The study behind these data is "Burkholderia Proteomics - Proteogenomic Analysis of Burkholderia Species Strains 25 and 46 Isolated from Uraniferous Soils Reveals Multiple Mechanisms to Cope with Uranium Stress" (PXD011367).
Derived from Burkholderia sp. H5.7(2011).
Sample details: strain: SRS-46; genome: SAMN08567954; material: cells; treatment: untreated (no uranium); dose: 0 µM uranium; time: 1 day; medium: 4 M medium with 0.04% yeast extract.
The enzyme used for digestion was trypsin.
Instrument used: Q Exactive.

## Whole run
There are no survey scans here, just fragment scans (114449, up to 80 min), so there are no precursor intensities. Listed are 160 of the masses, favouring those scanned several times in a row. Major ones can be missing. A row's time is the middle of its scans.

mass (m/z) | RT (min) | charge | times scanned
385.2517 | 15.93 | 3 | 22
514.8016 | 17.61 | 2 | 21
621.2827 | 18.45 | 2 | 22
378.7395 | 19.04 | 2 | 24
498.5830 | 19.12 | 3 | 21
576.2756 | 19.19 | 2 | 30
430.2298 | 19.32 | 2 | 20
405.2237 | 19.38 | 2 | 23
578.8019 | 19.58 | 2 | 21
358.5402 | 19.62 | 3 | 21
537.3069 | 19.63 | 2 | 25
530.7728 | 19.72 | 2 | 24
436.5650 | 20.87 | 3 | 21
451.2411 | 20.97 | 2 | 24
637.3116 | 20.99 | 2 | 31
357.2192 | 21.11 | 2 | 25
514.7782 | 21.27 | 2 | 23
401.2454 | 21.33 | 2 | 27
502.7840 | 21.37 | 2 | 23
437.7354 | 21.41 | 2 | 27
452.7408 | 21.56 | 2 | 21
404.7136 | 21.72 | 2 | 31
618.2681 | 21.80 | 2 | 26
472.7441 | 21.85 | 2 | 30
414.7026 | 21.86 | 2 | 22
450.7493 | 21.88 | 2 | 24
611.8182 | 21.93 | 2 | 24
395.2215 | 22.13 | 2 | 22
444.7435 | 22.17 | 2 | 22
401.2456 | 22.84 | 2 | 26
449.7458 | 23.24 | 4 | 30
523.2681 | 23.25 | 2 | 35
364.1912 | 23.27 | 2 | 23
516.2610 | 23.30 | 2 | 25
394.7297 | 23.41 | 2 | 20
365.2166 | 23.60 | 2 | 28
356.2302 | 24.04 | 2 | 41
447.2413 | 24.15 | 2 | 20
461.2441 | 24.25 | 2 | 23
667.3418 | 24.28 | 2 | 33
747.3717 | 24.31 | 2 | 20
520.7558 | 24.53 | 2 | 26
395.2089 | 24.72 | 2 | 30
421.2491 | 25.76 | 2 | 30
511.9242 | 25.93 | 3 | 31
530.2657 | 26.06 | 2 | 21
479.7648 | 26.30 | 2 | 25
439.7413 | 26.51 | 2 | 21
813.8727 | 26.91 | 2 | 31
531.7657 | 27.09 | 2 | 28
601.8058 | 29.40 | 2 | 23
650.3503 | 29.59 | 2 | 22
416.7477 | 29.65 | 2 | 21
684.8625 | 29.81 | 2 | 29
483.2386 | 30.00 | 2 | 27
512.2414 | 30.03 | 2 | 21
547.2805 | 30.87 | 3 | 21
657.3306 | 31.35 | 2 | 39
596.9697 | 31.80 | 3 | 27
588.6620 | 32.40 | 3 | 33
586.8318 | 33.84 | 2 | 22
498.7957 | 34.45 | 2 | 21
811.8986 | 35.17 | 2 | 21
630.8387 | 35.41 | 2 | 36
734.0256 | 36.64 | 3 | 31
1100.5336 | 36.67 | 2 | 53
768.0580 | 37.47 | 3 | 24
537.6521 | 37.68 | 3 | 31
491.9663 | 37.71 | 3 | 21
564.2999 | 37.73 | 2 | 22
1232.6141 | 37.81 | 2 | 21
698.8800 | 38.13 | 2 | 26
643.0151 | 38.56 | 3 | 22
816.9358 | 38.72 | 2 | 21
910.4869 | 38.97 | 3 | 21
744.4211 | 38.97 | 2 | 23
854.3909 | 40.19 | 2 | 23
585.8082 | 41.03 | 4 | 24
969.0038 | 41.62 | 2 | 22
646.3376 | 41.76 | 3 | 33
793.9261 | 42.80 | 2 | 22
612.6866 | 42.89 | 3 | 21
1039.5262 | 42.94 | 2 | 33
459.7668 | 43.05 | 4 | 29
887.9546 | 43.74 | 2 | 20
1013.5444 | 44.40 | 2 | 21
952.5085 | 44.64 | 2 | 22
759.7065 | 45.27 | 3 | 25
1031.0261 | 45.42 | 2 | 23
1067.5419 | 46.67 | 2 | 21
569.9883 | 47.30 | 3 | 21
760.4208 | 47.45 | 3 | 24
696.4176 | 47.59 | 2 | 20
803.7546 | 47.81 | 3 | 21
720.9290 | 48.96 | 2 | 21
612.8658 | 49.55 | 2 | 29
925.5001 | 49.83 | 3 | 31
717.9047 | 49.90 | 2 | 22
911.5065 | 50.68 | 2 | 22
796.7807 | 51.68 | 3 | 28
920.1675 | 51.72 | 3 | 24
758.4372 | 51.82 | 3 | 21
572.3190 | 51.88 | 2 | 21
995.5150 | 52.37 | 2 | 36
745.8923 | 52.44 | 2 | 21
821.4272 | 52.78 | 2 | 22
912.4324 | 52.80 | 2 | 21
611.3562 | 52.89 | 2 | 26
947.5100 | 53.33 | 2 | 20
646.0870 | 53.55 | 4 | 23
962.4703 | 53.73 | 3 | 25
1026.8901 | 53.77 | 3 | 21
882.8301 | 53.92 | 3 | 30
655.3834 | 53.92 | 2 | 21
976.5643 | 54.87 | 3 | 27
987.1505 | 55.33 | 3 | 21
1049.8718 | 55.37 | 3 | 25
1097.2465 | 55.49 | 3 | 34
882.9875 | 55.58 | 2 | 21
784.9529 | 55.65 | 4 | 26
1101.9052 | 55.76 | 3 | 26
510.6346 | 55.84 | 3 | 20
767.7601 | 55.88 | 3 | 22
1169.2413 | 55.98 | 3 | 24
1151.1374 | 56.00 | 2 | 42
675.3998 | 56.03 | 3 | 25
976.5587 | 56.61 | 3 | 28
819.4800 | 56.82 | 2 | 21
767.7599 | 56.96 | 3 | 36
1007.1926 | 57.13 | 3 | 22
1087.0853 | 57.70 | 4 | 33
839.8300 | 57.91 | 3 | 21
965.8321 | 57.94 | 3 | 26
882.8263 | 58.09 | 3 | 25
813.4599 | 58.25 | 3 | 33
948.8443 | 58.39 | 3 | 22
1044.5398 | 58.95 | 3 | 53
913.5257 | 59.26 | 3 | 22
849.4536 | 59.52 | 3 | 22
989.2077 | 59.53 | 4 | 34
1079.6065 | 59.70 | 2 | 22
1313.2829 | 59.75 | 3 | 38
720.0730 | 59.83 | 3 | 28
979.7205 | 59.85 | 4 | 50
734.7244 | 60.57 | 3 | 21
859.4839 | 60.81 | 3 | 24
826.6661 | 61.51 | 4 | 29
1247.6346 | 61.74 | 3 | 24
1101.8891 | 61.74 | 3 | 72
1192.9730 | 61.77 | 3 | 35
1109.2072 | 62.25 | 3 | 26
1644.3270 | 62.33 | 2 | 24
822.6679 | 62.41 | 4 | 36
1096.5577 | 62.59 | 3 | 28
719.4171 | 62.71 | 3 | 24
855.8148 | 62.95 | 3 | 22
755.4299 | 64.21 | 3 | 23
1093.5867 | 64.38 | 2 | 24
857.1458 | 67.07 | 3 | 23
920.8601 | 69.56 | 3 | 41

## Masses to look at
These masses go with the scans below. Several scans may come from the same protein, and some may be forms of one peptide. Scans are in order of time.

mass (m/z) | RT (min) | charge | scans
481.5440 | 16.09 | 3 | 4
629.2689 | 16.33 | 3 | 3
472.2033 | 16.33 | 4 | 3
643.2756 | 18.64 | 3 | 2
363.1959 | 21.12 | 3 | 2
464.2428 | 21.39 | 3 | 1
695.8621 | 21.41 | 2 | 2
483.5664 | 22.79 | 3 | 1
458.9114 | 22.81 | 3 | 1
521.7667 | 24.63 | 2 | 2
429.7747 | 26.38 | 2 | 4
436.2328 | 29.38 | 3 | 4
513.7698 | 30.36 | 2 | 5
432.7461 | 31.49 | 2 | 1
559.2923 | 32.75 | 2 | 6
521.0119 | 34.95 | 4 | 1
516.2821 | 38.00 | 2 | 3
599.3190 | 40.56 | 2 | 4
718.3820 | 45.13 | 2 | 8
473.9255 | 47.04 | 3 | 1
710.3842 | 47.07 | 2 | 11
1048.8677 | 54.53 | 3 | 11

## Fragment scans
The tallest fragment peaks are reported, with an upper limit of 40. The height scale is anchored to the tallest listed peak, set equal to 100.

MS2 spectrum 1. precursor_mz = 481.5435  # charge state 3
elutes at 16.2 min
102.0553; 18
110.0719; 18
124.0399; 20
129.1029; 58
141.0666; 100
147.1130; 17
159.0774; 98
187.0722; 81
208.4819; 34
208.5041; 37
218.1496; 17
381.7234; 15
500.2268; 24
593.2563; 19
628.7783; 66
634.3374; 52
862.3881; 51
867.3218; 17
Rank 1: GEAGEHGDGGADTAAK
Confidence: 90%
Protein: Trigger factor (tig, A0A1R1JGI0, Burkholderia ubonensis)
Assignments: 102.0553 is immonium E, 110.0719 is immonium H, 129.1029 is y1-H2O, 147.1130 is y1, 159.0774 is a2, 187.0722 is b2, 218.1496 is y2, 500.2268 is y11^2+, 593.2563 is y13^2+, 628.7783 is y14^2+, 862.3881 is y10, 867.3218 is b10

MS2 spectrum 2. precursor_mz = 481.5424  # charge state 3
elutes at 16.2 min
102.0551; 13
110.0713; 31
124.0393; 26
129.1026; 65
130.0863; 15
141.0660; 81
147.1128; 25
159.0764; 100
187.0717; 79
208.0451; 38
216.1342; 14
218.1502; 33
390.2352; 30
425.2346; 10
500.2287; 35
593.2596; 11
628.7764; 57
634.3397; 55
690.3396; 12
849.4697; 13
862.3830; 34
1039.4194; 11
Same precursor as scan 1 and at about the same time. Recurring here: that scan's b2, y1, y2, y10, y11^2+, y13^2+ and y14^2+.
Rank 1: GEAGEHGDGGADTAAK
Confidence: 99%
Protein: Trigger factor (tig, A0A1R1JGI0, Burkholderia ubonensis)
Assignments: 102.0551 is immonium E, 110.0713 is immonium H, 129.1026 is y1-H2O, 130.0863 is y1-NH3, 147.1128 is y1, 159.0764 is a2, 187.0717 is b2, 218.1502 is y2, 390.2352 is y4, 500.2287 is y11^2+, 593.2596 is y13^2+, 628.7764 is y14^2+, 690.3396 is y8, 862.3830 is y10

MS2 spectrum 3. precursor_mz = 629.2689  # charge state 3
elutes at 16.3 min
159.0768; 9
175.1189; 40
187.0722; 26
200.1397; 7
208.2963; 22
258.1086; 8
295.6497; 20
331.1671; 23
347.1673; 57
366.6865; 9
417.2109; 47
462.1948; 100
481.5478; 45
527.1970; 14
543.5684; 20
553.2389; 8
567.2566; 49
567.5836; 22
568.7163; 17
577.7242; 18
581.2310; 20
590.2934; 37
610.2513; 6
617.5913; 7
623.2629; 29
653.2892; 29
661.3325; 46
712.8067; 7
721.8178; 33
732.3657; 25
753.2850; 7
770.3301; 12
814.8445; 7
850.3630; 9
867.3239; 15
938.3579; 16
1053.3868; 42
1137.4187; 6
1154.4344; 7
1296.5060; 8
Against scan 1, the neutral mass is about 443.18 Da heavier. Recurring here: that scan's b2 and b10. Shifted by that mass, divided by the ion's charge: scan 1's y1 to 590.2934 (y5 here), y2 to 661.3325 (y6 here), y11^2+ to 721.8178 (y15^2+ here), y13^2+ to 814.8445 (y17^2+ here), y14^2+ to 850.3630 (y18^2+ here).
Rank 1: GEAGEHGDGGADTAAKN[Deamidated]GDR
Confidence: 99%
Protein: Trigger factor (tig, A0A1R1JGI0, Burkholderia ubonensis)
Assignments: 159.0768 is a2, 175.1189 is y1, 187.0722 is b2, 200.1397 is int. AK, 258.1086 is b3, 295.6497 is y5^2+, 331.1671 is y6^2+, 347.1673 is y3, 366.6865 is y7^2+, 417.2109 is y8^2+, 462.1948 is y4, 527.1970 is b12^2+, 543.5684 is y17^3+, 553.2389 is a6, 567.2566 is y12^2+, 568.7163 is b13-H2O^2+, 577.7242 is b13^2+, 581.2310 is b6, 590.2934 is y5, 623.2629 is precursor-H2O^3+, 653.2892 is y14^2+, 661.3325 is y6, 712.8067 is b16^2+, 721.8178 is y15^2+, 732.3657 is y7, 753.2850 is b8, 770.3301 is b17^2+, 814.8445 is y17^2+, 850.3630 is y18^2+, 867.3239 is b10, 938.3579 is b11, 1053.3868 is b12, 1154.4344 is b13, 1296.5060 is b15

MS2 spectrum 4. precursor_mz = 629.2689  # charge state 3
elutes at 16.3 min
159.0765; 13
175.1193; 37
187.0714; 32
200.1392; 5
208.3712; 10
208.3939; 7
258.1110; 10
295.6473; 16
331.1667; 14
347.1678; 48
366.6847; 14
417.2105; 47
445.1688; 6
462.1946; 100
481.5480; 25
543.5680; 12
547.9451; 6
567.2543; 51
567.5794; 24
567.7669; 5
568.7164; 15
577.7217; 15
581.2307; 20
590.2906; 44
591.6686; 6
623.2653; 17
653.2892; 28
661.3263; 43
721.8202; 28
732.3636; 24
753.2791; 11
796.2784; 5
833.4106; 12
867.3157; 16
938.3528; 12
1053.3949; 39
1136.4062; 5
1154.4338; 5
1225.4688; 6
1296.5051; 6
The same precursor as scan 3 and at about the same time. The peaks in common include scan 3's y6^2+, y7, y7^2+, y8^2+, y12^2+, y14^2+, y15^2+ and y17^3+.
Rank 1: GEAGEHGDGGADTAAKN[Deamidated]GDR
Confidence: 98%
Protein: Trigger factor (tig, A0A1R1JGI0, Burkholderia ubonensis)
Assignments: 159.0765 is a2, 175.1193 is y1, 187.0714 is b2, 200.1392 is int. AK, 258.1110 is b3, 295.6473 is y5^2+, 331.1667 is y6^2+, 347.1678 is y3, 366.6847 is y7^2+, 417.2105 is y8^2+, 445.1688 is y4-NH3, 462.1946 is y4, 543.5680 is y17^3+, 567.2543 is y12^2+, 568.7164 is b13-H2O^2+, 577.7217 is b13^2+, 581.2307 is b6, 590.2906 is y5, 623.2653 is precursor-H2O^3+, 653.2892 is y14^2+, 661.3263 is y6, 721.8202 is y15^2+, 732.3636 is y7, 753.2791 is b8, 833.4106 is y8, 867.3157 is b10, 938.3528 is b11, 1053.3949 is b12, 1154.4338 is b13, 1225.4688 is b14, 1296.5051 is b15

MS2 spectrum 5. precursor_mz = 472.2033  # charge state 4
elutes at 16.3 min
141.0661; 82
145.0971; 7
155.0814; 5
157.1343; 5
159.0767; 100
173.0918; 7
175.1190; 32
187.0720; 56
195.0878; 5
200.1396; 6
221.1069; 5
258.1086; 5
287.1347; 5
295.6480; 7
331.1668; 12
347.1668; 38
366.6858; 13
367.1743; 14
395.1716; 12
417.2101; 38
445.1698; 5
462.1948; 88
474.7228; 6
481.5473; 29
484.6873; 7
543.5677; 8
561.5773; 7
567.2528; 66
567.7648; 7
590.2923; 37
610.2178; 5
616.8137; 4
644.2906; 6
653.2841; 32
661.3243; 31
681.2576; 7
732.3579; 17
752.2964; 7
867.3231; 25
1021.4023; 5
The same neutral mass as scan 3, at another charge and at about the same time. The peaks in common include scan 3's y5^2+, y6, y6^2+, y7, y7^2+, y8^2+, y14^2+ and y17^3+.
Rank 1: GEAGEHGDGGADTAAKN[Deamidated]GDR
Confidence: 99%
Protein: Trigger factor (tig, A0A1R1JGI0, Burkholderia ubonensis)
Assignments: 145.0971 is int. TA-CO, 155.0814 is int. TA-H2O, 159.0767 is a2, 173.0918 is int. TA, 175.1190 is y1, 187.0720 is b2, 195.0878 is int. HG, 200.1396 is int. AK, 258.1086 is b3, 287.1347 is y5-NH3^2+, 295.6480 is y5^2+, 331.1668 is y6^2+, 347.1668 is y3, 366.6858 is y7^2+, 417.2101 is y8^2+, 445.1698 is y4-NH3, 462.1948 is y4, 474.7228 is y9^2+, 481.5473 is y15^3+, 543.5677 is y17^3+, 590.2923 is y5, 653.2841 is y14^2+, 661.3243 is y6, 732.3579 is y7, 867.3231 is b10

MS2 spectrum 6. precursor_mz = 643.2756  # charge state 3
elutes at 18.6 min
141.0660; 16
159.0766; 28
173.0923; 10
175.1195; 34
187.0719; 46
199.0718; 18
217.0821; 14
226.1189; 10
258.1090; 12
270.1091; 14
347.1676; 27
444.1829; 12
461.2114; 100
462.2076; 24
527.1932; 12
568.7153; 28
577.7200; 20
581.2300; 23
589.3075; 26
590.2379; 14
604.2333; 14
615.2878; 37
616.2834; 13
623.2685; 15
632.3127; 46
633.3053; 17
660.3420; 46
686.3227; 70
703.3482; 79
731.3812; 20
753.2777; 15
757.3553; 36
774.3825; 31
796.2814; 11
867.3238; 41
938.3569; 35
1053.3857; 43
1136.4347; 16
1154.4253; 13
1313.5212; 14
Compared with scan 3, the neutral mass is about 42.02 Da heavier. The peaks in common include that scan's b10, b11, b12, b12^2+, b13, b13^2+, y1 and y3. Shifted by that mass: that scan's y5 to 632.3127, y6 to 703.3482, y7 to 774.3825.
Rank 1: GEAGEHGDGGADTAAK[Carbamyl]NGDR
Confidence: 90%
Protein: Trigger factor (tig, A0A1R1JGI0, Burkholderia ubonensis)
Assignments: 159.0766 is a2, 173.0923 is int. TA, 175.1195 is y1, 187.0719 is b2, 199.0718 is int. DT-H2O, 217.0821 is int. DT, 258.1090 is b3, 347.1676 is y3, 444.1829 is y4-NH3, 461.2114 is y4, 527.1932 is b12^2+, 568.7153 is b13-H2O^2+, 577.7200 is b13^2+, 581.2300 is b6, 604.2333 is b14-H2O^2+, 615.2878 is y5-NH3, 632.3127 is y5, 686.3227 is y6-NH3, 703.3482 is y6, 753.2777 is b8, 757.3553 is y7-NH3, 774.3825 is y7, 867.3238 is b10, 938.3569 is b11, 1053.3857 is b12, 1136.4347 is b13-H2O, 1154.4253 is b13

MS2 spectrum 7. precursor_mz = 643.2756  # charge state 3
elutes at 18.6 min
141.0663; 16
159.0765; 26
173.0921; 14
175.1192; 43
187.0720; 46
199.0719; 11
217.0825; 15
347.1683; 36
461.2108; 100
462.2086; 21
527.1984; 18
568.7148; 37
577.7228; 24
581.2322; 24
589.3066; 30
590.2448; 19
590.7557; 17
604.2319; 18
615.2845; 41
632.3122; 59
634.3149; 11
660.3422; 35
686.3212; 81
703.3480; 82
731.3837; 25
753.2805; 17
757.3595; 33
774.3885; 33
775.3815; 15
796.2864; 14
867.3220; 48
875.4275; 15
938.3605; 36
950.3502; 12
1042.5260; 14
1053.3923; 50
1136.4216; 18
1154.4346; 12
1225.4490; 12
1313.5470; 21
The same precursor as scan 6 and at about the same time. The peaks in common include scan 6's b13, b13^2+, y1, y3, y4, y5, y6 and y7.
Rank 1: GEAGEHGDGGADTAAK[Carbamyl]NGDR
Confidence: 90%
Protein: Trigger factor (tig, A0A1R1JGI0, Burkholderia ubonensis)
Assignments: 159.0765 is a2, 173.0921 is int. TA, 175.1192 is y1, 187.0720 is b2, 199.0719 is int. DT-H2O, 217.0825 is int. DT, 347.1683 is y3, 461.2108 is y4, 527.1984 is b12^2+, 568.7148 is b13-H2O^2+, 577.7228 is b13^2+, 581.2322 is b6, 604.2319 is b14-H2O^2+, 615.2845 is y5-NH3, 632.3122 is y5, 686.3212 is y6-NH3, 703.3480 is y6, 753.2805 is b8, 757.3595 is y7-NH3, 774.3885 is y7, 867.3220 is b10, 875.4275 is y8, 938.3605 is b11, 1053.3923 is b12, 1136.4216 is b13-H2O, 1154.4346 is b13

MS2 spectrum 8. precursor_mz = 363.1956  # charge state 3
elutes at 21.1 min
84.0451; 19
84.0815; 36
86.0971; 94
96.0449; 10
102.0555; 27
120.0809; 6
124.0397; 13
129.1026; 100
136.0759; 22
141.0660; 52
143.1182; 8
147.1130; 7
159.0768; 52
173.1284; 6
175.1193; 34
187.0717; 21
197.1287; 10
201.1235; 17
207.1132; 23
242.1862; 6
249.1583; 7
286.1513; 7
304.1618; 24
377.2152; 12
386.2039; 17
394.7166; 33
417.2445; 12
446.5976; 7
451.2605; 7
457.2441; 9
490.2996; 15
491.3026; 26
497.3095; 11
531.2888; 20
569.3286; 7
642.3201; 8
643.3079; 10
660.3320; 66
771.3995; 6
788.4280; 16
Rank 1: GEIKENLER
Confidence: 99%
Protein: Trigger factor (tig, A0A1R1JGI0, Burkholderia ubonensis)
Assignments: 84.0451 is immonium E-H2O, 84.0815 is immonium K-NH3, 86.0971 is immonium L/I, 102.0555 is immonium E, 159.0768 is a2, 175.1193 is y1, 187.0717 is b2, 242.1862 is int. IK, 286.1513 is y2-H2O, 304.1618 is y2, 386.2039 is y6-NH3^2+, 394.7166 is y6^2+, 417.2445 is y3, 451.2605 is y7^2+, 531.2888 is y4, 642.3201 is y5-H2O, 643.3079 is y5-NH3, 660.3320 is y5, 771.3995 is y6-NH3, 788.4280 is y6

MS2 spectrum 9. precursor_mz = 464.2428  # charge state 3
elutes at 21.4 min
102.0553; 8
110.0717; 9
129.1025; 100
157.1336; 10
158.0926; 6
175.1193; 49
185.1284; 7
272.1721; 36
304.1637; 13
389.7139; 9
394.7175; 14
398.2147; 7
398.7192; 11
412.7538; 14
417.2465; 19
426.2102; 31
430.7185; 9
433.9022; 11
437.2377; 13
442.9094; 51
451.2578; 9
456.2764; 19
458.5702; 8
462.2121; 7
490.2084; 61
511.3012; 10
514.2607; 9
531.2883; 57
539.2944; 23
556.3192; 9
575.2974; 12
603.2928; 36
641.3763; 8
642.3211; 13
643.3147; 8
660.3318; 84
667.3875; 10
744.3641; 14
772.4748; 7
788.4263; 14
Compared with scan 8, this peptide measures about 303.14 Da heavier. The peaks in common include that scan's y1, y2, y3, y4, y5, y6, y6^2+ and y7^2+. Moved by the same mass: that scan's b2 to 490.2084 (b4 here).
Rank 1: M[Oxidation]RGEIKENLER
Confidence: 99%
Protein: Trigger factor (tig, A0A1R1JGI0, Burkholderia ubonensis)
Assignments: 102.0553 is immonium E, 158.0926 is y1-NH3, 175.1193 is y1, 304.1637 is y2, 394.7175 is y6^2+, 417.2465 is y3, 426.2102 is b4-CH4SO, 430.7185 is b7^2+, 442.9094 is precursor-CH4SO^3+, 451.2578 is y7^2+, 458.5702 is precursor-NH3^3+, 462.2121 is a4, 490.2084 is b4, 514.2607 is y4-NH3, 531.2883 is y4, 539.2944 is b5-CH4SO, 575.2974 is a5, 603.2928 is b5, 642.3211 is y5-H2O, 660.3318 is y5, 667.3875 is b6-CH4SO, 788.4263 is y6

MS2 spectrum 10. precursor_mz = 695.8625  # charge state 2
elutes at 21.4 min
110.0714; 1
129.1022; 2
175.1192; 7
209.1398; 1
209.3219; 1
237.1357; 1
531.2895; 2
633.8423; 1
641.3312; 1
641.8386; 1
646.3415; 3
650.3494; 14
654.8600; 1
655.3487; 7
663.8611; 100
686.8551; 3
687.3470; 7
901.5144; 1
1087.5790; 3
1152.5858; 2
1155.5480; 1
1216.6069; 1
Rank 1: M[Oxidation]RGEIKENLER
Confidence: 90%
Protein: Trigger factor (tig, A0A1R1JGI0, Burkholderia ubonensis)
Assignments: 175.1192 is y1, 531.2895 is y4, 663.8611 is precursor-CH4SO^2+, 686.8551 is precursor-H2O^2+, 687.3470 is precursor-NH3^2+, 901.5144 is y7, 1087.5790 is y9, 1216.6069 is b10

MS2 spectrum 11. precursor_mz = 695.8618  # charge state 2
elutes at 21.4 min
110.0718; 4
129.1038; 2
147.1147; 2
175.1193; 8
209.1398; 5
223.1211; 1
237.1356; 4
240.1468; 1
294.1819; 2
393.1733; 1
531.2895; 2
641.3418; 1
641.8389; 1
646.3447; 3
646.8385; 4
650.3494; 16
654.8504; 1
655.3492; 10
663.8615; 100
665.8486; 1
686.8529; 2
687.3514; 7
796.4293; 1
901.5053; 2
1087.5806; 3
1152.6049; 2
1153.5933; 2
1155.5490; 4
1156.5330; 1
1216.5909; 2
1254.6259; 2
The same precursor as scan 10 and at about the same time. Shared peaks include scan 10's b10, y1, y4, y7 and y9.
Rank 1: M[Oxidation]RGEIKENLER
Confidence: 90%
Protein: Trigger factor (tig, A0A1R1JGI0, Burkholderia ubonensis)
Assignments: 175.1193 is y1, 240.1468 is b2-CH4SO, 531.2895 is y4, 663.8615 is precursor-CH4SO^2+, 686.8529 is precursor-H2O^2+, 687.3514 is precursor-NH3^2+, 796.4293 is b7-CH4SO, 901.5053 is y7, 1087.5806 is y9, 1152.6049 is b10-CH4SO, 1216.5909 is b10

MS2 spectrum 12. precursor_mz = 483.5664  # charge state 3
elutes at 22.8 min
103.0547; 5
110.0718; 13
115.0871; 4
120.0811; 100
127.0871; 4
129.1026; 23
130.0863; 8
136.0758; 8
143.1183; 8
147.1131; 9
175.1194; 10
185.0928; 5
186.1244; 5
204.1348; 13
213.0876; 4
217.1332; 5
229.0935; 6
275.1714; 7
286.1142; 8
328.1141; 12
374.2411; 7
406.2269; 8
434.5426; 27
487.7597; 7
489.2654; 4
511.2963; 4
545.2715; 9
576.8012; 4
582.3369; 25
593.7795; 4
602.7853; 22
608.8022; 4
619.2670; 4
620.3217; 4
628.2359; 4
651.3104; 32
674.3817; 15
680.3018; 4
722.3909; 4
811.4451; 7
Rank 1: FPDDYHGKDVAGK
Confidence: 99%
Protein: Trigger factor (tig, A0A1R1JGI0, Burkholderia ubonensis)
Assignments: 110.0718 is immonium H, 120.0811 is immonium F, 129.1026 is y1-H2O, 130.0863 is y1-NH3, 136.0758 is immonium Y, 147.1131 is y1, 185.0928 is int. PD-CO, 186.1244 is y2-H2O, 204.1348 is y2, 213.0876 is int. PD, 217.1332 is a2, 275.1714 is y3, 328.1141 is int. PDD, 374.2411 is y4, 406.2269 is y8^2+, 434.5426 is y12^3+, 487.7597 is y9^2+, 489.2654 is y5, 545.2715 is y10^2+, 593.7795 is y11-H2O^2+, 602.7853 is y11^2+, 628.2359 is int. PDDYH, 651.3104 is y12^2+, 674.3817 is y7, 811.4451 is y8

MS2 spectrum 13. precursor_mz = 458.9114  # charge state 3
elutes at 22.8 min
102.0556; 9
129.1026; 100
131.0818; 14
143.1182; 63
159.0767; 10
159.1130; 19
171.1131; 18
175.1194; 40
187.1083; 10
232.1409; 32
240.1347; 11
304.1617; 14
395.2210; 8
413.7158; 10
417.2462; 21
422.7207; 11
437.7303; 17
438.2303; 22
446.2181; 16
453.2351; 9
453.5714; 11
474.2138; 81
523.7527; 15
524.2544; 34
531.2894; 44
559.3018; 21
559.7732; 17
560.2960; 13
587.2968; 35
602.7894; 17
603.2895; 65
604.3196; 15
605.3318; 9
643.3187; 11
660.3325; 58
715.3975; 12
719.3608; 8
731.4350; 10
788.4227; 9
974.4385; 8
Relative to scan 9, the neutral mass is about 15.99 Da lighter. Recurring here: that scan's y1, y2, y3, y4, y5 and y6. Shifted by that mass, divided by the ion's charge: that scan's b4 to 474.2138, b5 to 587.2968, b7^2+ to 422.7207.
Rank 1: MRGEIKENLER
Confidence: 99%
Protein: Trigger factor (tig, A0A1R1JGI0, Burkholderia ubonensis)
Assignments: 102.0556 is immonium E, 175.1194 is y1, 304.1617 is y2, 413.7158 is b7-H2O^2+, 417.2462 is y3, 422.7207 is b7^2+, 446.2181 is a4, 453.2351 is precursor-NH3^3+, 453.5714 is precursor-NH3^3+ 13C, 474.2138 is b4, 531.2894 is y4, 559.3018 is a5, 587.2968 is b5, 660.3325 is y5, 715.3975 is b6, 788.4227 is y6

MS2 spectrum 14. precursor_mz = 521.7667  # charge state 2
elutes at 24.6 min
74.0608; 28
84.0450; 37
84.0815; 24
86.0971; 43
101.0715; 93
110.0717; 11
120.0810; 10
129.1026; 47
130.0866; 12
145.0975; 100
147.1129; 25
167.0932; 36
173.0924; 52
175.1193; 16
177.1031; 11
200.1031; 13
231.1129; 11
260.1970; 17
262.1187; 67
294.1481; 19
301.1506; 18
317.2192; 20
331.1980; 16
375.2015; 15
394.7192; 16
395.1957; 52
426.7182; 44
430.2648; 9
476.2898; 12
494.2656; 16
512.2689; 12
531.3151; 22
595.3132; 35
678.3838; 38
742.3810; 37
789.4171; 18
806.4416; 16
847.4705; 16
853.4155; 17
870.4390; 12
Rank 1: TAQFTVTM[Oxidation]K
Confidence: 99%
Protein: Trigger factor (tig, A0A1R1JGI0, Burkholderia ubonensis)
Assignments: 74.0608 is a1, 84.0450 is immonium Q-NH3, 84.0815 is immonium K-NH3, 101.0715 is immonium Q, 120.0810 is immonium F, 129.1026 is y1-H2O, 130.0866 is y1-NH3, 145.0975 is a2, 147.1129 is y1, 173.0924 is b2, 200.1031 is int. AQ, 294.1481 is y2, 301.1506 is b3, 331.1980 is y3-CH4SO, 395.1957 is y3, 426.7182 is y7-H2O^2+, 430.2648 is y4-CH4SO, 494.2656 is y4, 531.3151 is y5-CH4SO, 595.3132 is y5, 678.3838 is y6-CH4SO, 742.3810 is y6, 806.4416 is y7-CH4SO, 853.4155 is y7-NH3, 870.4390 is y7

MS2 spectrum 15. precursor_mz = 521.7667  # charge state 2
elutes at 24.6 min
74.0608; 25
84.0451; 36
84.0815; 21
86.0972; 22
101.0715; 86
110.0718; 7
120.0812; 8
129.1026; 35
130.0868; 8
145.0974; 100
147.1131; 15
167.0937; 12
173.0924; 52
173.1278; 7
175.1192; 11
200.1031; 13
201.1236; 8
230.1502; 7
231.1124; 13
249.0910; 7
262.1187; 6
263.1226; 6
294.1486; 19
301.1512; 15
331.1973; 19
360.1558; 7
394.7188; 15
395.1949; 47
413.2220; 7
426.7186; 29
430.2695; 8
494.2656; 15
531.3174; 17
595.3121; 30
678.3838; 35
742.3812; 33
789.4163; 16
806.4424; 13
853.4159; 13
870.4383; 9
Same precursor as scan 14 and at about the same time. Recurring here: that scan's b3, y1, y2, y3, y4, y5, y6 and y7.
Rank 1: TAQFTVTM[Oxidation]K
Confidence: 99%
Protein: Trigger factor (tig, A0A1R1JGI0, Burkholderia ubonensis)
Assignments: 74.0608 is a1, 84.0451 is immonium Q-NH3, 84.0815 is immonium K-NH3, 101.0715 is immonium Q, 120.0812 is immonium F, 129.1026 is y1-H2O, 130.0868 is y1-NH3, 145.0974 is a2, 147.1131 is y1, 173.0924 is b2, 173.1278 is int. TV-CO, 200.1031 is int. AQ, 201.1236 is int. TV, 230.1502 is y2-CH4SO, 249.0910 is int. TM[Oxidation], 294.1486 is y2, 301.1512 is b3, 331.1973 is y3-CH4SO, 395.1949 is y3, 426.7186 is y7-H2O^2+, 430.2695 is y4-CH4SO, 494.2656 is y4, 531.3174 is y5-CH4SO, 595.3121 is y5, 678.3838 is y6-CH4SO, 742.3812 is y6, 806.4424 is y7-CH4SO, 853.4159 is y7-NH3, 870.4383 is y7

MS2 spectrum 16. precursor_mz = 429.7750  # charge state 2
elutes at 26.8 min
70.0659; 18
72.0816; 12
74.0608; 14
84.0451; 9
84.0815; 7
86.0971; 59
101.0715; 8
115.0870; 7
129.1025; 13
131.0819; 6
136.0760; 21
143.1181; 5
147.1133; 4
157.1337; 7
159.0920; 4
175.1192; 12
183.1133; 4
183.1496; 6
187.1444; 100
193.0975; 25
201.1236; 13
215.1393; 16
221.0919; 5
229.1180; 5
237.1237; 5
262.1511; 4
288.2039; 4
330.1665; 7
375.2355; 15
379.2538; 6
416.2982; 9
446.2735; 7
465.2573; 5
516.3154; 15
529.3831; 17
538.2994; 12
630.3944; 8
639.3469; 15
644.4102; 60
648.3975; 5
Rank 1: TLDILRK
Confidence: 95%
Protein: Trigger factor (tig, A0A1R1JGI0, Burkholderia ubonensis)
Assignments: 74.0608 is a1, 84.0815 is immonium K-NH3, 86.0971 is immonium L/I, 129.1025 is y1-H2O, 147.1133 is y1, 187.1444 is a2, 201.1236 is int. LD-CO, 215.1393 is b2, 229.1180 is int. LD, 330.1665 is b3, 379.2538 is y6^2+, 416.2982 is y3, 529.3831 is y4, 644.4102 is y5

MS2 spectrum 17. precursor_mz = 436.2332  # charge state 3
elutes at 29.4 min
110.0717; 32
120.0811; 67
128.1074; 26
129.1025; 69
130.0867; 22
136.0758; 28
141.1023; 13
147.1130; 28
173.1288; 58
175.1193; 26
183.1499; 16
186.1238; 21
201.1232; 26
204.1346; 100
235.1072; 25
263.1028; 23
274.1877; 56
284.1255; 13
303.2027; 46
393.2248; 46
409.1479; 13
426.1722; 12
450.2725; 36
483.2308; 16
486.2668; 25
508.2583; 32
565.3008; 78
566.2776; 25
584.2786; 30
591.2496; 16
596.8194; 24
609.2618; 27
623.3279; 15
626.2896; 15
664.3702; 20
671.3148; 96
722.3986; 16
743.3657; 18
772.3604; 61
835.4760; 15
Rank 1: NGDRVTVDFVGK
Confidence: 99%
Protein: Trigger factor (tig, A0A1R1JGI0, Burkholderia ubonensis)
Assignments: 120.0811 is immonium F, 129.1025 is y1-H2O, 130.0867 is y1-NH3, 147.1130 is y1, 186.1238 is y2-H2O, 204.1346 is y2, 303.2027 is y3, 426.1722 is b4-NH3, 450.2725 is y4, 565.3008 is y5, 596.8194 is y11^2+, 626.2896 is b6-NH3, 664.3702 is y6

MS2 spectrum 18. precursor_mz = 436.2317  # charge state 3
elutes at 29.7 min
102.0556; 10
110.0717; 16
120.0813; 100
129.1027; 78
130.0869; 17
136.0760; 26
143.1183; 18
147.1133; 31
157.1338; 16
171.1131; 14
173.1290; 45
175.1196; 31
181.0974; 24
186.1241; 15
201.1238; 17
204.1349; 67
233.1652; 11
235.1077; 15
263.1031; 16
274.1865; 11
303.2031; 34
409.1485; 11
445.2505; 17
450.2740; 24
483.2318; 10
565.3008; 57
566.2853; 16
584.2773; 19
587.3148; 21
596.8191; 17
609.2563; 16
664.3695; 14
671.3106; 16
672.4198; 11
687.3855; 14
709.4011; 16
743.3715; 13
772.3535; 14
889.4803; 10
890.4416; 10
Same precursor as scan 17 and at about the same time. Recurring here: that scan's y1, y2, y3, y4, y5, y6 and y11^2+.
Rank 1: NGDRVTVDFVGK
Confidence: 99%
Protein: Trigger factor (tig, A0A1R1JGI0, Burkholderia ubonensis)
Assignments: 120.0813 is immonium F, 129.1027 is y1-H2O, 130.0869 is y1-NH3, 147.1133 is y1, 186.1241 is y2-H2O, 204.1349 is y2, 303.2031 is y3, 450.2740 is y4, 565.3008 is y5, 596.8191 is y11^2+, 664.3695 is y6

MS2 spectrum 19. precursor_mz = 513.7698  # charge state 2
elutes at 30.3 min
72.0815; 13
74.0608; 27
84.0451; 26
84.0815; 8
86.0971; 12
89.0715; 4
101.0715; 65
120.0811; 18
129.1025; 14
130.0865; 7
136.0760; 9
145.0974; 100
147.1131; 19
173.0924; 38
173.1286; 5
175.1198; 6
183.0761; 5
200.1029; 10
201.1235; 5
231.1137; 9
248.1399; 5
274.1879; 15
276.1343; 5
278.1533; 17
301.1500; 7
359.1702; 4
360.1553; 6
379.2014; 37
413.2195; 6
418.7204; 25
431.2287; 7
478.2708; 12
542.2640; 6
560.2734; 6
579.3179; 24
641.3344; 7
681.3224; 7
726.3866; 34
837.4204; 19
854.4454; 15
Compared with scan 14, this peptide measures about 15.99 Da lighter. Recurring here: that scan's b2, b3 and y1. Shifted by that mass: scan 14's y2 to 278.1533, y3 to 379.2014, y4 to 478.2708, y5 to 579.3179, y6 to 726.3866.
Rank 1: TAQFTVTMK
Confidence: 99%
Protein: Trigger factor (tig, A0A1R1JGI0, Burkholderia ubonensis)
Assignments: 72.0815 is immonium V, 74.0608 is a1, 84.0451 is immonium Q-NH3, 84.0815 is immonium K-NH3, 101.0715 is immonium Q, 120.0811 is immonium F, 129.1025 is y1-H2O, 130.0865 is y1-NH3, 145.0974 is a2, 147.1131 is y1, 173.0924 is b2, 173.1286 is int. TV-CO, 200.1029 is int. AQ, 201.1235 is int. TV, 248.1399 is int. QF-CO, 276.1343 is int. QF, 278.1533 is y2, 301.1500 is b3, 379.2014 is y3, 418.7204 is y7-H2O^2+, 478.2708 is y4, 579.3179 is y5, 726.3866 is y6, 837.4204 is y7-NH3, 854.4454 is y7

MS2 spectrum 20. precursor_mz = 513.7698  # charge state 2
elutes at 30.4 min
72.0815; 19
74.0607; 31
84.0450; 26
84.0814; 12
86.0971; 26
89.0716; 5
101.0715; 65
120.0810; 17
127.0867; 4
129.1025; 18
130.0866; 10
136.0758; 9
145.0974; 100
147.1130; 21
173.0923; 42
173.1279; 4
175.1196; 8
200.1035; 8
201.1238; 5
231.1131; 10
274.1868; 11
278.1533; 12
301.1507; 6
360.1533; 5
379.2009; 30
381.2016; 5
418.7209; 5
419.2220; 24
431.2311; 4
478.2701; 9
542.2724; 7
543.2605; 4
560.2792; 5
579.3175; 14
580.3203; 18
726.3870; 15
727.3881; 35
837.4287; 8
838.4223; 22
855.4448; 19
Same precursor as scan 19 and at about the same time. Shared peaks include that scan's b2, b3, y1, y2, y3, y4, y5 and y6.
Rank 1: TAQFTVTMK
Confidence: 99%
Protein: Trigger factor (tig, A0A1R1JGI0, Burkholderia ubonensis)
Assignments: 72.0815 is immonium V, 74.0607 is a1, 84.0450 is immonium Q-NH3, 84.0814 is immonium K-NH3, 101.0715 is immonium Q, 120.0810 is immonium F, 129.1025 is y1-H2O, 130.0866 is y1-NH3, 145.0974 is a2, 147.1130 is y1, 173.0923 is b2, 173.1279 is int. TV-CO, 200.1035 is int. AQ, 201.1238 is int. TV, 278.1533 is y2, 301.1507 is b3, 379.2009 is y3, 418.7209 is y7-H2O^2+, 478.2701 is y4, 579.3175 is y5, 726.3870 is y6

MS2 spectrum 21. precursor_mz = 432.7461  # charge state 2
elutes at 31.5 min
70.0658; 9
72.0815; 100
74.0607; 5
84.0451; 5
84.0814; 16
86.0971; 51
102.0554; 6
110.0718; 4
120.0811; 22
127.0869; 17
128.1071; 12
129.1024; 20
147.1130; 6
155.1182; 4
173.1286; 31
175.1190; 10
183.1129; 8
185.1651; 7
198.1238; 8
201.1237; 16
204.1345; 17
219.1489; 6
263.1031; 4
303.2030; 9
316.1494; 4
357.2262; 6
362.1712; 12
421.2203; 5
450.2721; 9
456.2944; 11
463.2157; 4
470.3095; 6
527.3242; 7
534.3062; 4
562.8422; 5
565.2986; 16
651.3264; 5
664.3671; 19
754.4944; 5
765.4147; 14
Compared with scan 18, this peptide measures about 442.20 Da lighter. Shared peaks include scan 18's y1, y2, y3, y4, y5 and y6.
Rank 1: VTVDFVGK
Confidence: 99%
Protein: Trigger factor (tig, A0A1R1JGI0, Burkholderia ubonensis)
Assignments: 72.0815 is immonium V, 74.0607 is immonium T, 84.0814 is immonium K-NH3, 120.0811 is immonium F, 129.1024 is y1-H2O, 147.1130 is y1, 173.1286 is a2, 183.1129 is b2-H2O, 201.1237 is b2, 204.1345 is y2, 263.1031 is int. DF, 303.2030 is y3, 316.1494 is int. TVD, 362.1712 is int. VDF, 450.2721 is y4, 463.2157 is int. TVDF, 565.2986 is y5, 664.3671 is y6, 765.4147 is y7

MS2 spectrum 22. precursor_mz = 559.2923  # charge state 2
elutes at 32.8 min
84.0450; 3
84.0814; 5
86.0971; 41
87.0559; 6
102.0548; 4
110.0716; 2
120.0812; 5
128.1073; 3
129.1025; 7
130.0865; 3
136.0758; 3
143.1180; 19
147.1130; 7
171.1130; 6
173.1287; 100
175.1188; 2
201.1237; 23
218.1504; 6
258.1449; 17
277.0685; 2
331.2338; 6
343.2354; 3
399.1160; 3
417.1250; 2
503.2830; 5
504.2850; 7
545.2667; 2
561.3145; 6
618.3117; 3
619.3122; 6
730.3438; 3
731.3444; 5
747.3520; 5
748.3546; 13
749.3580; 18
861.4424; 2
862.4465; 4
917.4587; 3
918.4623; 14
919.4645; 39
Rank 1: SLGIEDGDLAK
Confidence: 99%
Protein: Trigger factor (tig, A0A1R1JGI0, Burkholderia ubonensis)
Assignments: 84.0450 is immonium E-H2O, 84.0814 is immonium K-NH3, 86.0971 is immonium L/I, 102.0548 is immonium E, 129.1025 is y1-H2O, 130.0865 is y1-NH3, 143.1180 is int. LG-CO, 147.1130 is y1, 171.1130 is int. LG, 173.1287 is a2, 201.1237 is b2, 218.1504 is y2, 258.1449 is b3, 331.2338 is y3, 417.1250 is int. EDGD, 503.2830 is y5, 618.3117 is y6, 747.3520 is y7, 917.4587 is y9

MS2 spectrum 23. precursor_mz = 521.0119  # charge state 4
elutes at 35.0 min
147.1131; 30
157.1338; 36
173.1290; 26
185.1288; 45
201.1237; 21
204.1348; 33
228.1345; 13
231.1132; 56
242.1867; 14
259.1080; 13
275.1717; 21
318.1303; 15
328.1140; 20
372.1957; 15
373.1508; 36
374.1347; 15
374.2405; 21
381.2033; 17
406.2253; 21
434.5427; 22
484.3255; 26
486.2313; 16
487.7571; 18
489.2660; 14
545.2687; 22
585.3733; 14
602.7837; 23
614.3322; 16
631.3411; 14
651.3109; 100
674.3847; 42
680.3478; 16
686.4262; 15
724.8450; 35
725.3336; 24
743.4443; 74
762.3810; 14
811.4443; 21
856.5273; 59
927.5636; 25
Relative to scan 12, the neutral mass is about 632.34 Da heavier. The peaks in common include that scan's y7, y8, y8^2+, y9^2+, y10^2+, y11^2+, y12^2+ and y12^3+.
Rank 1: EFDLKFPDDYHGKDVAGK
Confidence: 90%
Protein: Trigger factor (tig, A0A1R1JGI0, Burkholderia ubonensis)
Assignments: 147.1131 is y1, 204.1348 is y2, 228.1345 is int. VAG, 242.1867 is int. LK, 259.1080 is b2-H2O, 275.1717 is y3, 328.1140 is int. PDD, 374.1347 is b3-H2O, 374.2405 is y4, 406.2253 is y8^2+, 434.5427 is y12^3+, 487.7571 is y9^2+, 489.2660 is y5, 545.2687 is y10^2+, 602.7837 is y11^2+, 651.3109 is y12^2+, 674.3847 is y7, 724.8450 is y13^2+, 762.3810 is b6-H2O, 811.4443 is y8
Likely co-fragmented peptide: IALGTTPIVR, charge 2, m/z 520.83; its peaks: 185.1288 is b2, 484.3255 is y4, 585.3733 is y5, 743.4443 is y7, 856.5273 is y8, 927.5636 is y9

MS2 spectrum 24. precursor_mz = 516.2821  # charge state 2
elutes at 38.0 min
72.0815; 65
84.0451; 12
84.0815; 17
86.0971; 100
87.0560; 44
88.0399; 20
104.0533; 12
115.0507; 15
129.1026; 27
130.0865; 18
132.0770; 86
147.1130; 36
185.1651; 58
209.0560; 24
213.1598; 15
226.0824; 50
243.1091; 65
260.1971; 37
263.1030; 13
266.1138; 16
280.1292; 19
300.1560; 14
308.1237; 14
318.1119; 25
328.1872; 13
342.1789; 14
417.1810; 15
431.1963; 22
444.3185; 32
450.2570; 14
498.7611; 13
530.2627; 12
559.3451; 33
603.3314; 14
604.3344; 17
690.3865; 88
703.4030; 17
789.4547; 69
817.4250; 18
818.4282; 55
Rank 1: NQVMDALLK
Confidence: 99%
Protein: Trigger factor (tig, A0A1R1JGI0, Burkholderia ubonensis)
Assignments: 72.0815 is immonium V, 84.0451 is immonium Q-NH3, 84.0815 is immonium K-NH3, 86.0971 is immonium L/I, 87.0560 is a1, 88.0399 is immonium D, 104.0533 is immonium M, 129.1026 is y1-H2O, 130.0865 is y1-NH3, 147.1130 is y1, 226.0824 is b2-NH3, 243.1091 is b2, 260.1971 is y2, 300.1560 is int. DAL, 318.1119 is int. MDA, 342.1789 is b3, 417.1810 is int. VMDA, 431.1963 is int. MDAL, 444.3185 is y4, 450.2570 is y8-H2O^2+, 559.3451 is y5, 690.3865 is y6, 789.4547 is y7

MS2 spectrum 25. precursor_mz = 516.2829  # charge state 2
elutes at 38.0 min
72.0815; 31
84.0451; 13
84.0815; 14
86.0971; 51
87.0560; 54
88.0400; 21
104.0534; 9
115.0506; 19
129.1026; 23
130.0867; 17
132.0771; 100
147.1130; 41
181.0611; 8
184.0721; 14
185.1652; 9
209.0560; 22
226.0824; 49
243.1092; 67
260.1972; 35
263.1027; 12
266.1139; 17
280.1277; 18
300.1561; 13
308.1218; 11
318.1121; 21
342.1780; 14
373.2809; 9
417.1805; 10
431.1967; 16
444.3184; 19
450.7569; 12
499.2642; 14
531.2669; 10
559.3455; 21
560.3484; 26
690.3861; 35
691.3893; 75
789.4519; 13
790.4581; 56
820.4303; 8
Same precursor as scan 24 and at about the same time. Shared peaks include scan 24's b2, b3, y1, y2, y4, y5, y6 and y7.
Rank 1: NQVMDALLK
Confidence: 99%
Protein: Trigger factor (tig, A0A1R1JGI0, Burkholderia ubonensis)
Assignments: 72.0815 is immonium V, 84.0451 is immonium Q-NH3, 84.0815 is immonium K-NH3, 86.0971 is immonium L/I, 87.0560 is a1, 88.0400 is immonium D, 104.0534 is immonium M, 129.1026 is y1-H2O, 130.0867 is y1-NH3, 147.1130 is y1, 226.0824 is b2-NH3, 243.1092 is b2, 260.1972 is y2, 300.1561 is int. DAL, 318.1121 is int. MDA, 342.1780 is b3, 373.2809 is y3, 417.1805 is int. VMDA, 431.1967 is int. MDAL, 444.3184 is y4, 559.3455 is y5, 690.3861 is y6, 789.4519 is y7

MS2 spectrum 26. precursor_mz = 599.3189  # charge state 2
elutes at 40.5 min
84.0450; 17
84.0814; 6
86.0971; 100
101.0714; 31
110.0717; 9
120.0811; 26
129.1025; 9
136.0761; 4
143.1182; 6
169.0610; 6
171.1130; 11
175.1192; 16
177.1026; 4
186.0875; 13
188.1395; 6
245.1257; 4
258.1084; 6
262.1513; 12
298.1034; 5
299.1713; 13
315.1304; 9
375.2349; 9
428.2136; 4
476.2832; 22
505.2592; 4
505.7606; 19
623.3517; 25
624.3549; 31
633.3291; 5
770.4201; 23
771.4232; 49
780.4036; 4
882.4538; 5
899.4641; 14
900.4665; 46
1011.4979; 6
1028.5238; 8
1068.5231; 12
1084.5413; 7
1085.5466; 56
Rank 1: IGQEFFTISR
Confidence: 99%
Protein: Trigger factor (tig, A0A1R1JGI0, Burkholderia ubonensis)
Assignments: 84.0450 is immonium E-H2O, 86.0971 is immonium L/I, 101.0714 is immonium Q, 120.0811 is immonium F, 143.1182 is a2, 171.1130 is b2, 175.1192 is y1, 186.0875 is int. GQ, 245.1257 is y2-NH3, 258.1084 is int. QE, 262.1513 is y2, 299.1713 is b3, 315.1304 is int. GQE, 375.2349 is y3, 428.2136 is b4, 476.2832 is y4, 505.2592 is y8-H2O^2+, 623.3517 is y5, 770.4201 is y6, 899.4641 is y7, 1084.5413 is y9

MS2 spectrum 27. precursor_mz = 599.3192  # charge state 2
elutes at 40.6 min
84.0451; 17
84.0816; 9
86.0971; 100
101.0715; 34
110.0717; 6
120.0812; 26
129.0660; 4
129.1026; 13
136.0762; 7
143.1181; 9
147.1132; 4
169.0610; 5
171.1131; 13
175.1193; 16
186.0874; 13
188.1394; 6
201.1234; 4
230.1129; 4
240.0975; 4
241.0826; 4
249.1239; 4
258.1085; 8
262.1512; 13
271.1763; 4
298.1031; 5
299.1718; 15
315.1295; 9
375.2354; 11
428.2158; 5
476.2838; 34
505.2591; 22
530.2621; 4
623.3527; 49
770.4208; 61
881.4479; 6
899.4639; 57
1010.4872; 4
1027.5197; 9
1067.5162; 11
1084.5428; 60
Same precursor as scan 26 and at about the same time. Shared peaks include that scan's y1, y2, y3, y4, y5, y6, y7 and y9.
Rank 1: IGQEFFTISR
Confidence: 99%
Protein: Trigger factor (tig, A0A1R1JGI0, Burkholderia ubonensis)
Assignments: 84.0451 is immonium E-H2O, 86.0971 is immonium L/I, 101.0715 is immonium Q, 120.0812 is immonium F, 143.1181 is a2, 171.1131 is b2, 175.1193 is y1, 186.0874 is int. GQ, 201.1234 is int. IS, 230.1129 is int. QE-CO, 240.0975 is int. QE-H2O, 249.1239 is int. FT, 258.1085 is int. QE, 262.1512 is y2, 271.1763 is a3, 299.1718 is b3, 315.1295 is int. GQE, 375.2354 is y3, 428.2158 is b4, 476.2838 is y4, 505.2591 is y8-H2O^2+, 623.3527 is y5, 770.4208 is y6, 881.4479 is y7-H2O, 899.4639 is y7, 1010.4872 is y8-NH3, 1027.5197 is y8, 1067.5162 is y9-NH3, 1084.5428 is y9

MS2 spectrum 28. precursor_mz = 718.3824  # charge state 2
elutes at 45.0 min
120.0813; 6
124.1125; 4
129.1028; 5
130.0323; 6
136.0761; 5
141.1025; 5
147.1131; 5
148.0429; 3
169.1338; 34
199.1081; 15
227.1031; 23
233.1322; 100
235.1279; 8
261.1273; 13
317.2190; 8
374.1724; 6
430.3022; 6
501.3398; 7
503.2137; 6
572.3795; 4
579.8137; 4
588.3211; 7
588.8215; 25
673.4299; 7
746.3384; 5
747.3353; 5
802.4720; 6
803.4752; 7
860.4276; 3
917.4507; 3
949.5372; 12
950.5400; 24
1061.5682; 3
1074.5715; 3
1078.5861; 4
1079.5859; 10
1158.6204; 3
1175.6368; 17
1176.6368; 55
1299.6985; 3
Rank 1: M[Oxidation]LPEFETAALGLK
Confidence: 99%
Protein: Trigger factor (tig, A0A1R1JGI0, Burkholderia ubonensis)
Assignments: 120.0813 is immonium F, 129.1028 is y1-H2O, 147.1131 is y1, 199.1081 is int. PE-CO, 227.1031 is int. PE, 233.1322 is a2, 261.1273 is b2, 317.2190 is y3, 374.1724 is int. PEF, 430.3022 is y4, 501.3398 is y5, 503.2137 is int. PEFE, 572.3795 is y6, 579.8137 is y11-NH3^2+, 588.3211 is y11^2+, 673.4299 is y7, 802.4720 is y8, 949.5372 is y9, 1061.5682 is y10-NH3, 1078.5861 is y10, 1158.6204 is y11-NH3, 1175.6368 is y11

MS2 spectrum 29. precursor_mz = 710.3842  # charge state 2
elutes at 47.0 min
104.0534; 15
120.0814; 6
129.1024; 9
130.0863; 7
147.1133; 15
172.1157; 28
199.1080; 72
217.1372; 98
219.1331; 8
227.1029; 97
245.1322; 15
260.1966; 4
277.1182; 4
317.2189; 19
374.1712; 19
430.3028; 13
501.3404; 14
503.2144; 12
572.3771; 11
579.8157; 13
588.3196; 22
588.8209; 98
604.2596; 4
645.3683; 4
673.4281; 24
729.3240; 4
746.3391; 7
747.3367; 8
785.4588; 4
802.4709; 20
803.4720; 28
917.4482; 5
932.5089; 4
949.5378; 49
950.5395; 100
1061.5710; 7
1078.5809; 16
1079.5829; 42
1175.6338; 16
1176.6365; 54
Against scan 28, the neutral mass is about 16.00 Da lighter. The peaks in common include that scan's y5, y6, y7, y8, y9, y10, y11 and y11^2+. Moved by the same mass: scan 28's b2 to 245.1322.
Rank 1: MLPEFETAALGLK
Confidence: 99%
Protein: Trigger factor (tig, A0A1R1JGI0, Burkholderia ubonensis)
Assignments: 104.0534 is immonium M, 120.0814 is immonium F, 129.1024 is y1-H2O, 130.0863 is y1-NH3, 147.1133 is y1, 199.1080 is int. PE-CO, 217.1372 is a2, 227.1029 is int. PE, 245.1322 is b2, 260.1966 is y2, 277.1182 is int. EF, 317.2189 is y3, 374.1712 is int. PEF, 430.3028 is y4, 501.3404 is y5, 503.2144 is int. PEFE, 572.3771 is y6, 588.3196 is y11^2+, 604.2596 is int. PEFET, 673.4281 is y7, 729.3240 is b6-H2O, 747.3367 is b6, 802.4709 is y8, 932.5089 is y9-NH3, 949.5378 is y9, 1078.5809 is y10, 1175.6338 is y11

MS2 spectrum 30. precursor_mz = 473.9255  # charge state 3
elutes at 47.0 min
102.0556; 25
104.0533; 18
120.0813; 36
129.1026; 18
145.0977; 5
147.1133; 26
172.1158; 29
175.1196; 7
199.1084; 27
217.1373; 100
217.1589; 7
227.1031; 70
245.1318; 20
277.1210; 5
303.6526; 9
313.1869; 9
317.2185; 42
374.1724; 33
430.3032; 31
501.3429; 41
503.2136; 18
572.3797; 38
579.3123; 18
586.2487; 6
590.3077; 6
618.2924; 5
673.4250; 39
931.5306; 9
Same neutral mass as scan 29, in a different charge state and at about the same time. Shared peaks include that scan's b2, y1, y3, y4, y5, y6 and y7.
Rank 1: MLPEFETAALGLK
Confidence: 99%
Protein: Trigger factor (tig, A0A1R1JGI0, Burkholderia ubonensis)
Assignments: 102.0556 is immonium E, 104.0533 is immonium M, 120.0813 is immonium F, 129.1026 is y1-H2O, 147.1133 is y1, 199.1084 is int. PE-CO, 217.1373 is a2, 227.1031 is int. PE, 245.1318 is b2, 277.1210 is int. EF, 313.1869 is int. AALG, 317.2185 is y3, 374.1724 is int. PEF, 430.3032 is y4, 501.3429 is y5, 503.2136 is int. PEFE, 572.3797 is y6, 579.3123 is y11-H2O^2+, 618.2924 is b5, 673.4250 is y7, 931.5306 is y9-H2O

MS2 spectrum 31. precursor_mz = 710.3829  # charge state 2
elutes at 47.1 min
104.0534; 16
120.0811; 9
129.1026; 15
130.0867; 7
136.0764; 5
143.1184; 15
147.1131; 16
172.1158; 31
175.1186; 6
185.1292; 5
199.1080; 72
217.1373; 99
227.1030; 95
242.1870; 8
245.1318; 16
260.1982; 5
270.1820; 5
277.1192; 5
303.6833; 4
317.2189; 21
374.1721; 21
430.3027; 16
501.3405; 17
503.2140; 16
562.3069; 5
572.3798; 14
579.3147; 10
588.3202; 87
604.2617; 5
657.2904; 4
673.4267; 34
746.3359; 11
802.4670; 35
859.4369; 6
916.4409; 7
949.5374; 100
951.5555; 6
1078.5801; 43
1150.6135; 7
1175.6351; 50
Same precursor as scan 29 and at about the same time. The peaks in common include that scan's y5, y6, y7, y8, y9, y10, y11 and y11^2+.
Rank 1: MLPEFETAALGLK
Confidence: 99%
Protein: Trigger factor (tig, A0A1R1JGI0, Burkholderia ubonensis)
Assignments: 104.0534 is immonium M, 120.0811 is immonium F, 129.1026 is y1-H2O, 130.0867 is y1-NH3, 147.1131 is y1, 185.1292 is int. AL, 199.1080 is int. PE-CO, 217.1373 is a2, 227.1030 is int. PE, 242.1870 is y2-H2O, 245.1318 is b2, 260.1982 is y2, 277.1192 is int. EF, 317.2189 is y3, 374.1721 is int. PEF, 430.3027 is y4, 501.3405 is y5, 503.2140 is int. PEFE, 572.3798 is y6, 579.3147 is y11-H2O^2+, 588.3202 is y11^2+, 604.2617 is int. PEFET, 673.4267 is y7, 802.4670 is y8, 949.5374 is y9, 1078.5801 is y10, 1175.6351 is y11

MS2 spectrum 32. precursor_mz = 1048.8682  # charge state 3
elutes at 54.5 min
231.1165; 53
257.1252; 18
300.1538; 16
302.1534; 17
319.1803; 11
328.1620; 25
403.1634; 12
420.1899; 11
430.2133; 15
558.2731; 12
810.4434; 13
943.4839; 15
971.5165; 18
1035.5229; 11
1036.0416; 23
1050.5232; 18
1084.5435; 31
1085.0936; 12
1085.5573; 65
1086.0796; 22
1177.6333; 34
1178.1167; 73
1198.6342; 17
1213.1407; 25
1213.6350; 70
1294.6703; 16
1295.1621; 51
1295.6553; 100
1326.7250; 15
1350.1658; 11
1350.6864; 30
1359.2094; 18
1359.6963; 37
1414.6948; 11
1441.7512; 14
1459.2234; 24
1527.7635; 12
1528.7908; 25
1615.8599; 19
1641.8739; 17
Rank 1: MVAQQYAGQVEAEVLSDKIGQEFFTISR
Confidence: 60%
Protein: Trigger factor (tig, A0A1R1JGI0, Burkholderia ubonensis), if the peptide is right
Assignments: 231.1165 is b2, 302.1534 is b3, 430.2133 is b4, 558.2731 is b5, 1050.5232 is b20-H2O^2+, 1084.5435 is y9

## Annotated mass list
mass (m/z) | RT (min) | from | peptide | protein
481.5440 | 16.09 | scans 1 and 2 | GEAGEHGDGGADTAAK | tig
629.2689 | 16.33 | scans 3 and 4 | GEAGEHGDGGADTAAKN[Deamidated]GDR | tig
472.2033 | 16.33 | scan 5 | GEAGEHGDGGADTAAKN[Deamidated]GDR | tig
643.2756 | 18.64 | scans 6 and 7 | GEAGEHGDGGADTAAK[Carbamyl]NGDR | tig
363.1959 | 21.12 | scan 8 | GEIKENLER | tig
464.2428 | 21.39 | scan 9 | M[Oxidation]RGEIKENLER | tig
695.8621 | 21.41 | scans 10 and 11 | M[Oxidation]RGEIKENLER | tig
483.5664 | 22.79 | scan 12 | FPDDYHGKDVAGK | tig
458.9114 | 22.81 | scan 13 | MRGEIKENLER | tig
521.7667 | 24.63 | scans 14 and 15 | TAQFTVTM[Oxidation]K | tig
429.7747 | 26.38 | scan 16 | TLDILRK | tig
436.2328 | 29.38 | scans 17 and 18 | NGDRVTVDFVGK | tig
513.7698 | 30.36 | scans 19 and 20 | TAQFTVTMK | tig
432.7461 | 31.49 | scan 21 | VTVDFVGK | tig
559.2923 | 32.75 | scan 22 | SLGIEDGDLAK | tig
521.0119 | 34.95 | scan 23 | EFDLKFPDDYHGKDVAGK | tig
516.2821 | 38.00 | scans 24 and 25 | NQVMDALLK | tig
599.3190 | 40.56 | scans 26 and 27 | IGQEFFTISR | tig
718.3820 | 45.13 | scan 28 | M[Oxidation]LPEFETAALGLK | tig
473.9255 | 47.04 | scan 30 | MLPEFETAALGLK | tig
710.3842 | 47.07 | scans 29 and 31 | MLPEFETAALGLK | tig
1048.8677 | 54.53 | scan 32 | MVAQQYAGQVEAEVLSDKIGQEFFTISR (uncertain) | tig, if the peptide is right

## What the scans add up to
- Scans 1, 2, 3, 4, 5, 6, 7, 8, 9, 10, 11, 12, 13, 14, 15, 16, 17, 18, 19, 20, 21, 22, 23, 24, 25, 26, 27, 28, 29, 30 and 31: 14 peptides of Trigger factor (tig, A0A1R1JGI0, Burkholderia ubonensis). These scans cover residues 71-80, 140-146, 155-182, 205-217, 223-249, 266-287 and 299-307 of its 448 residues. Scan 32 may belong here too.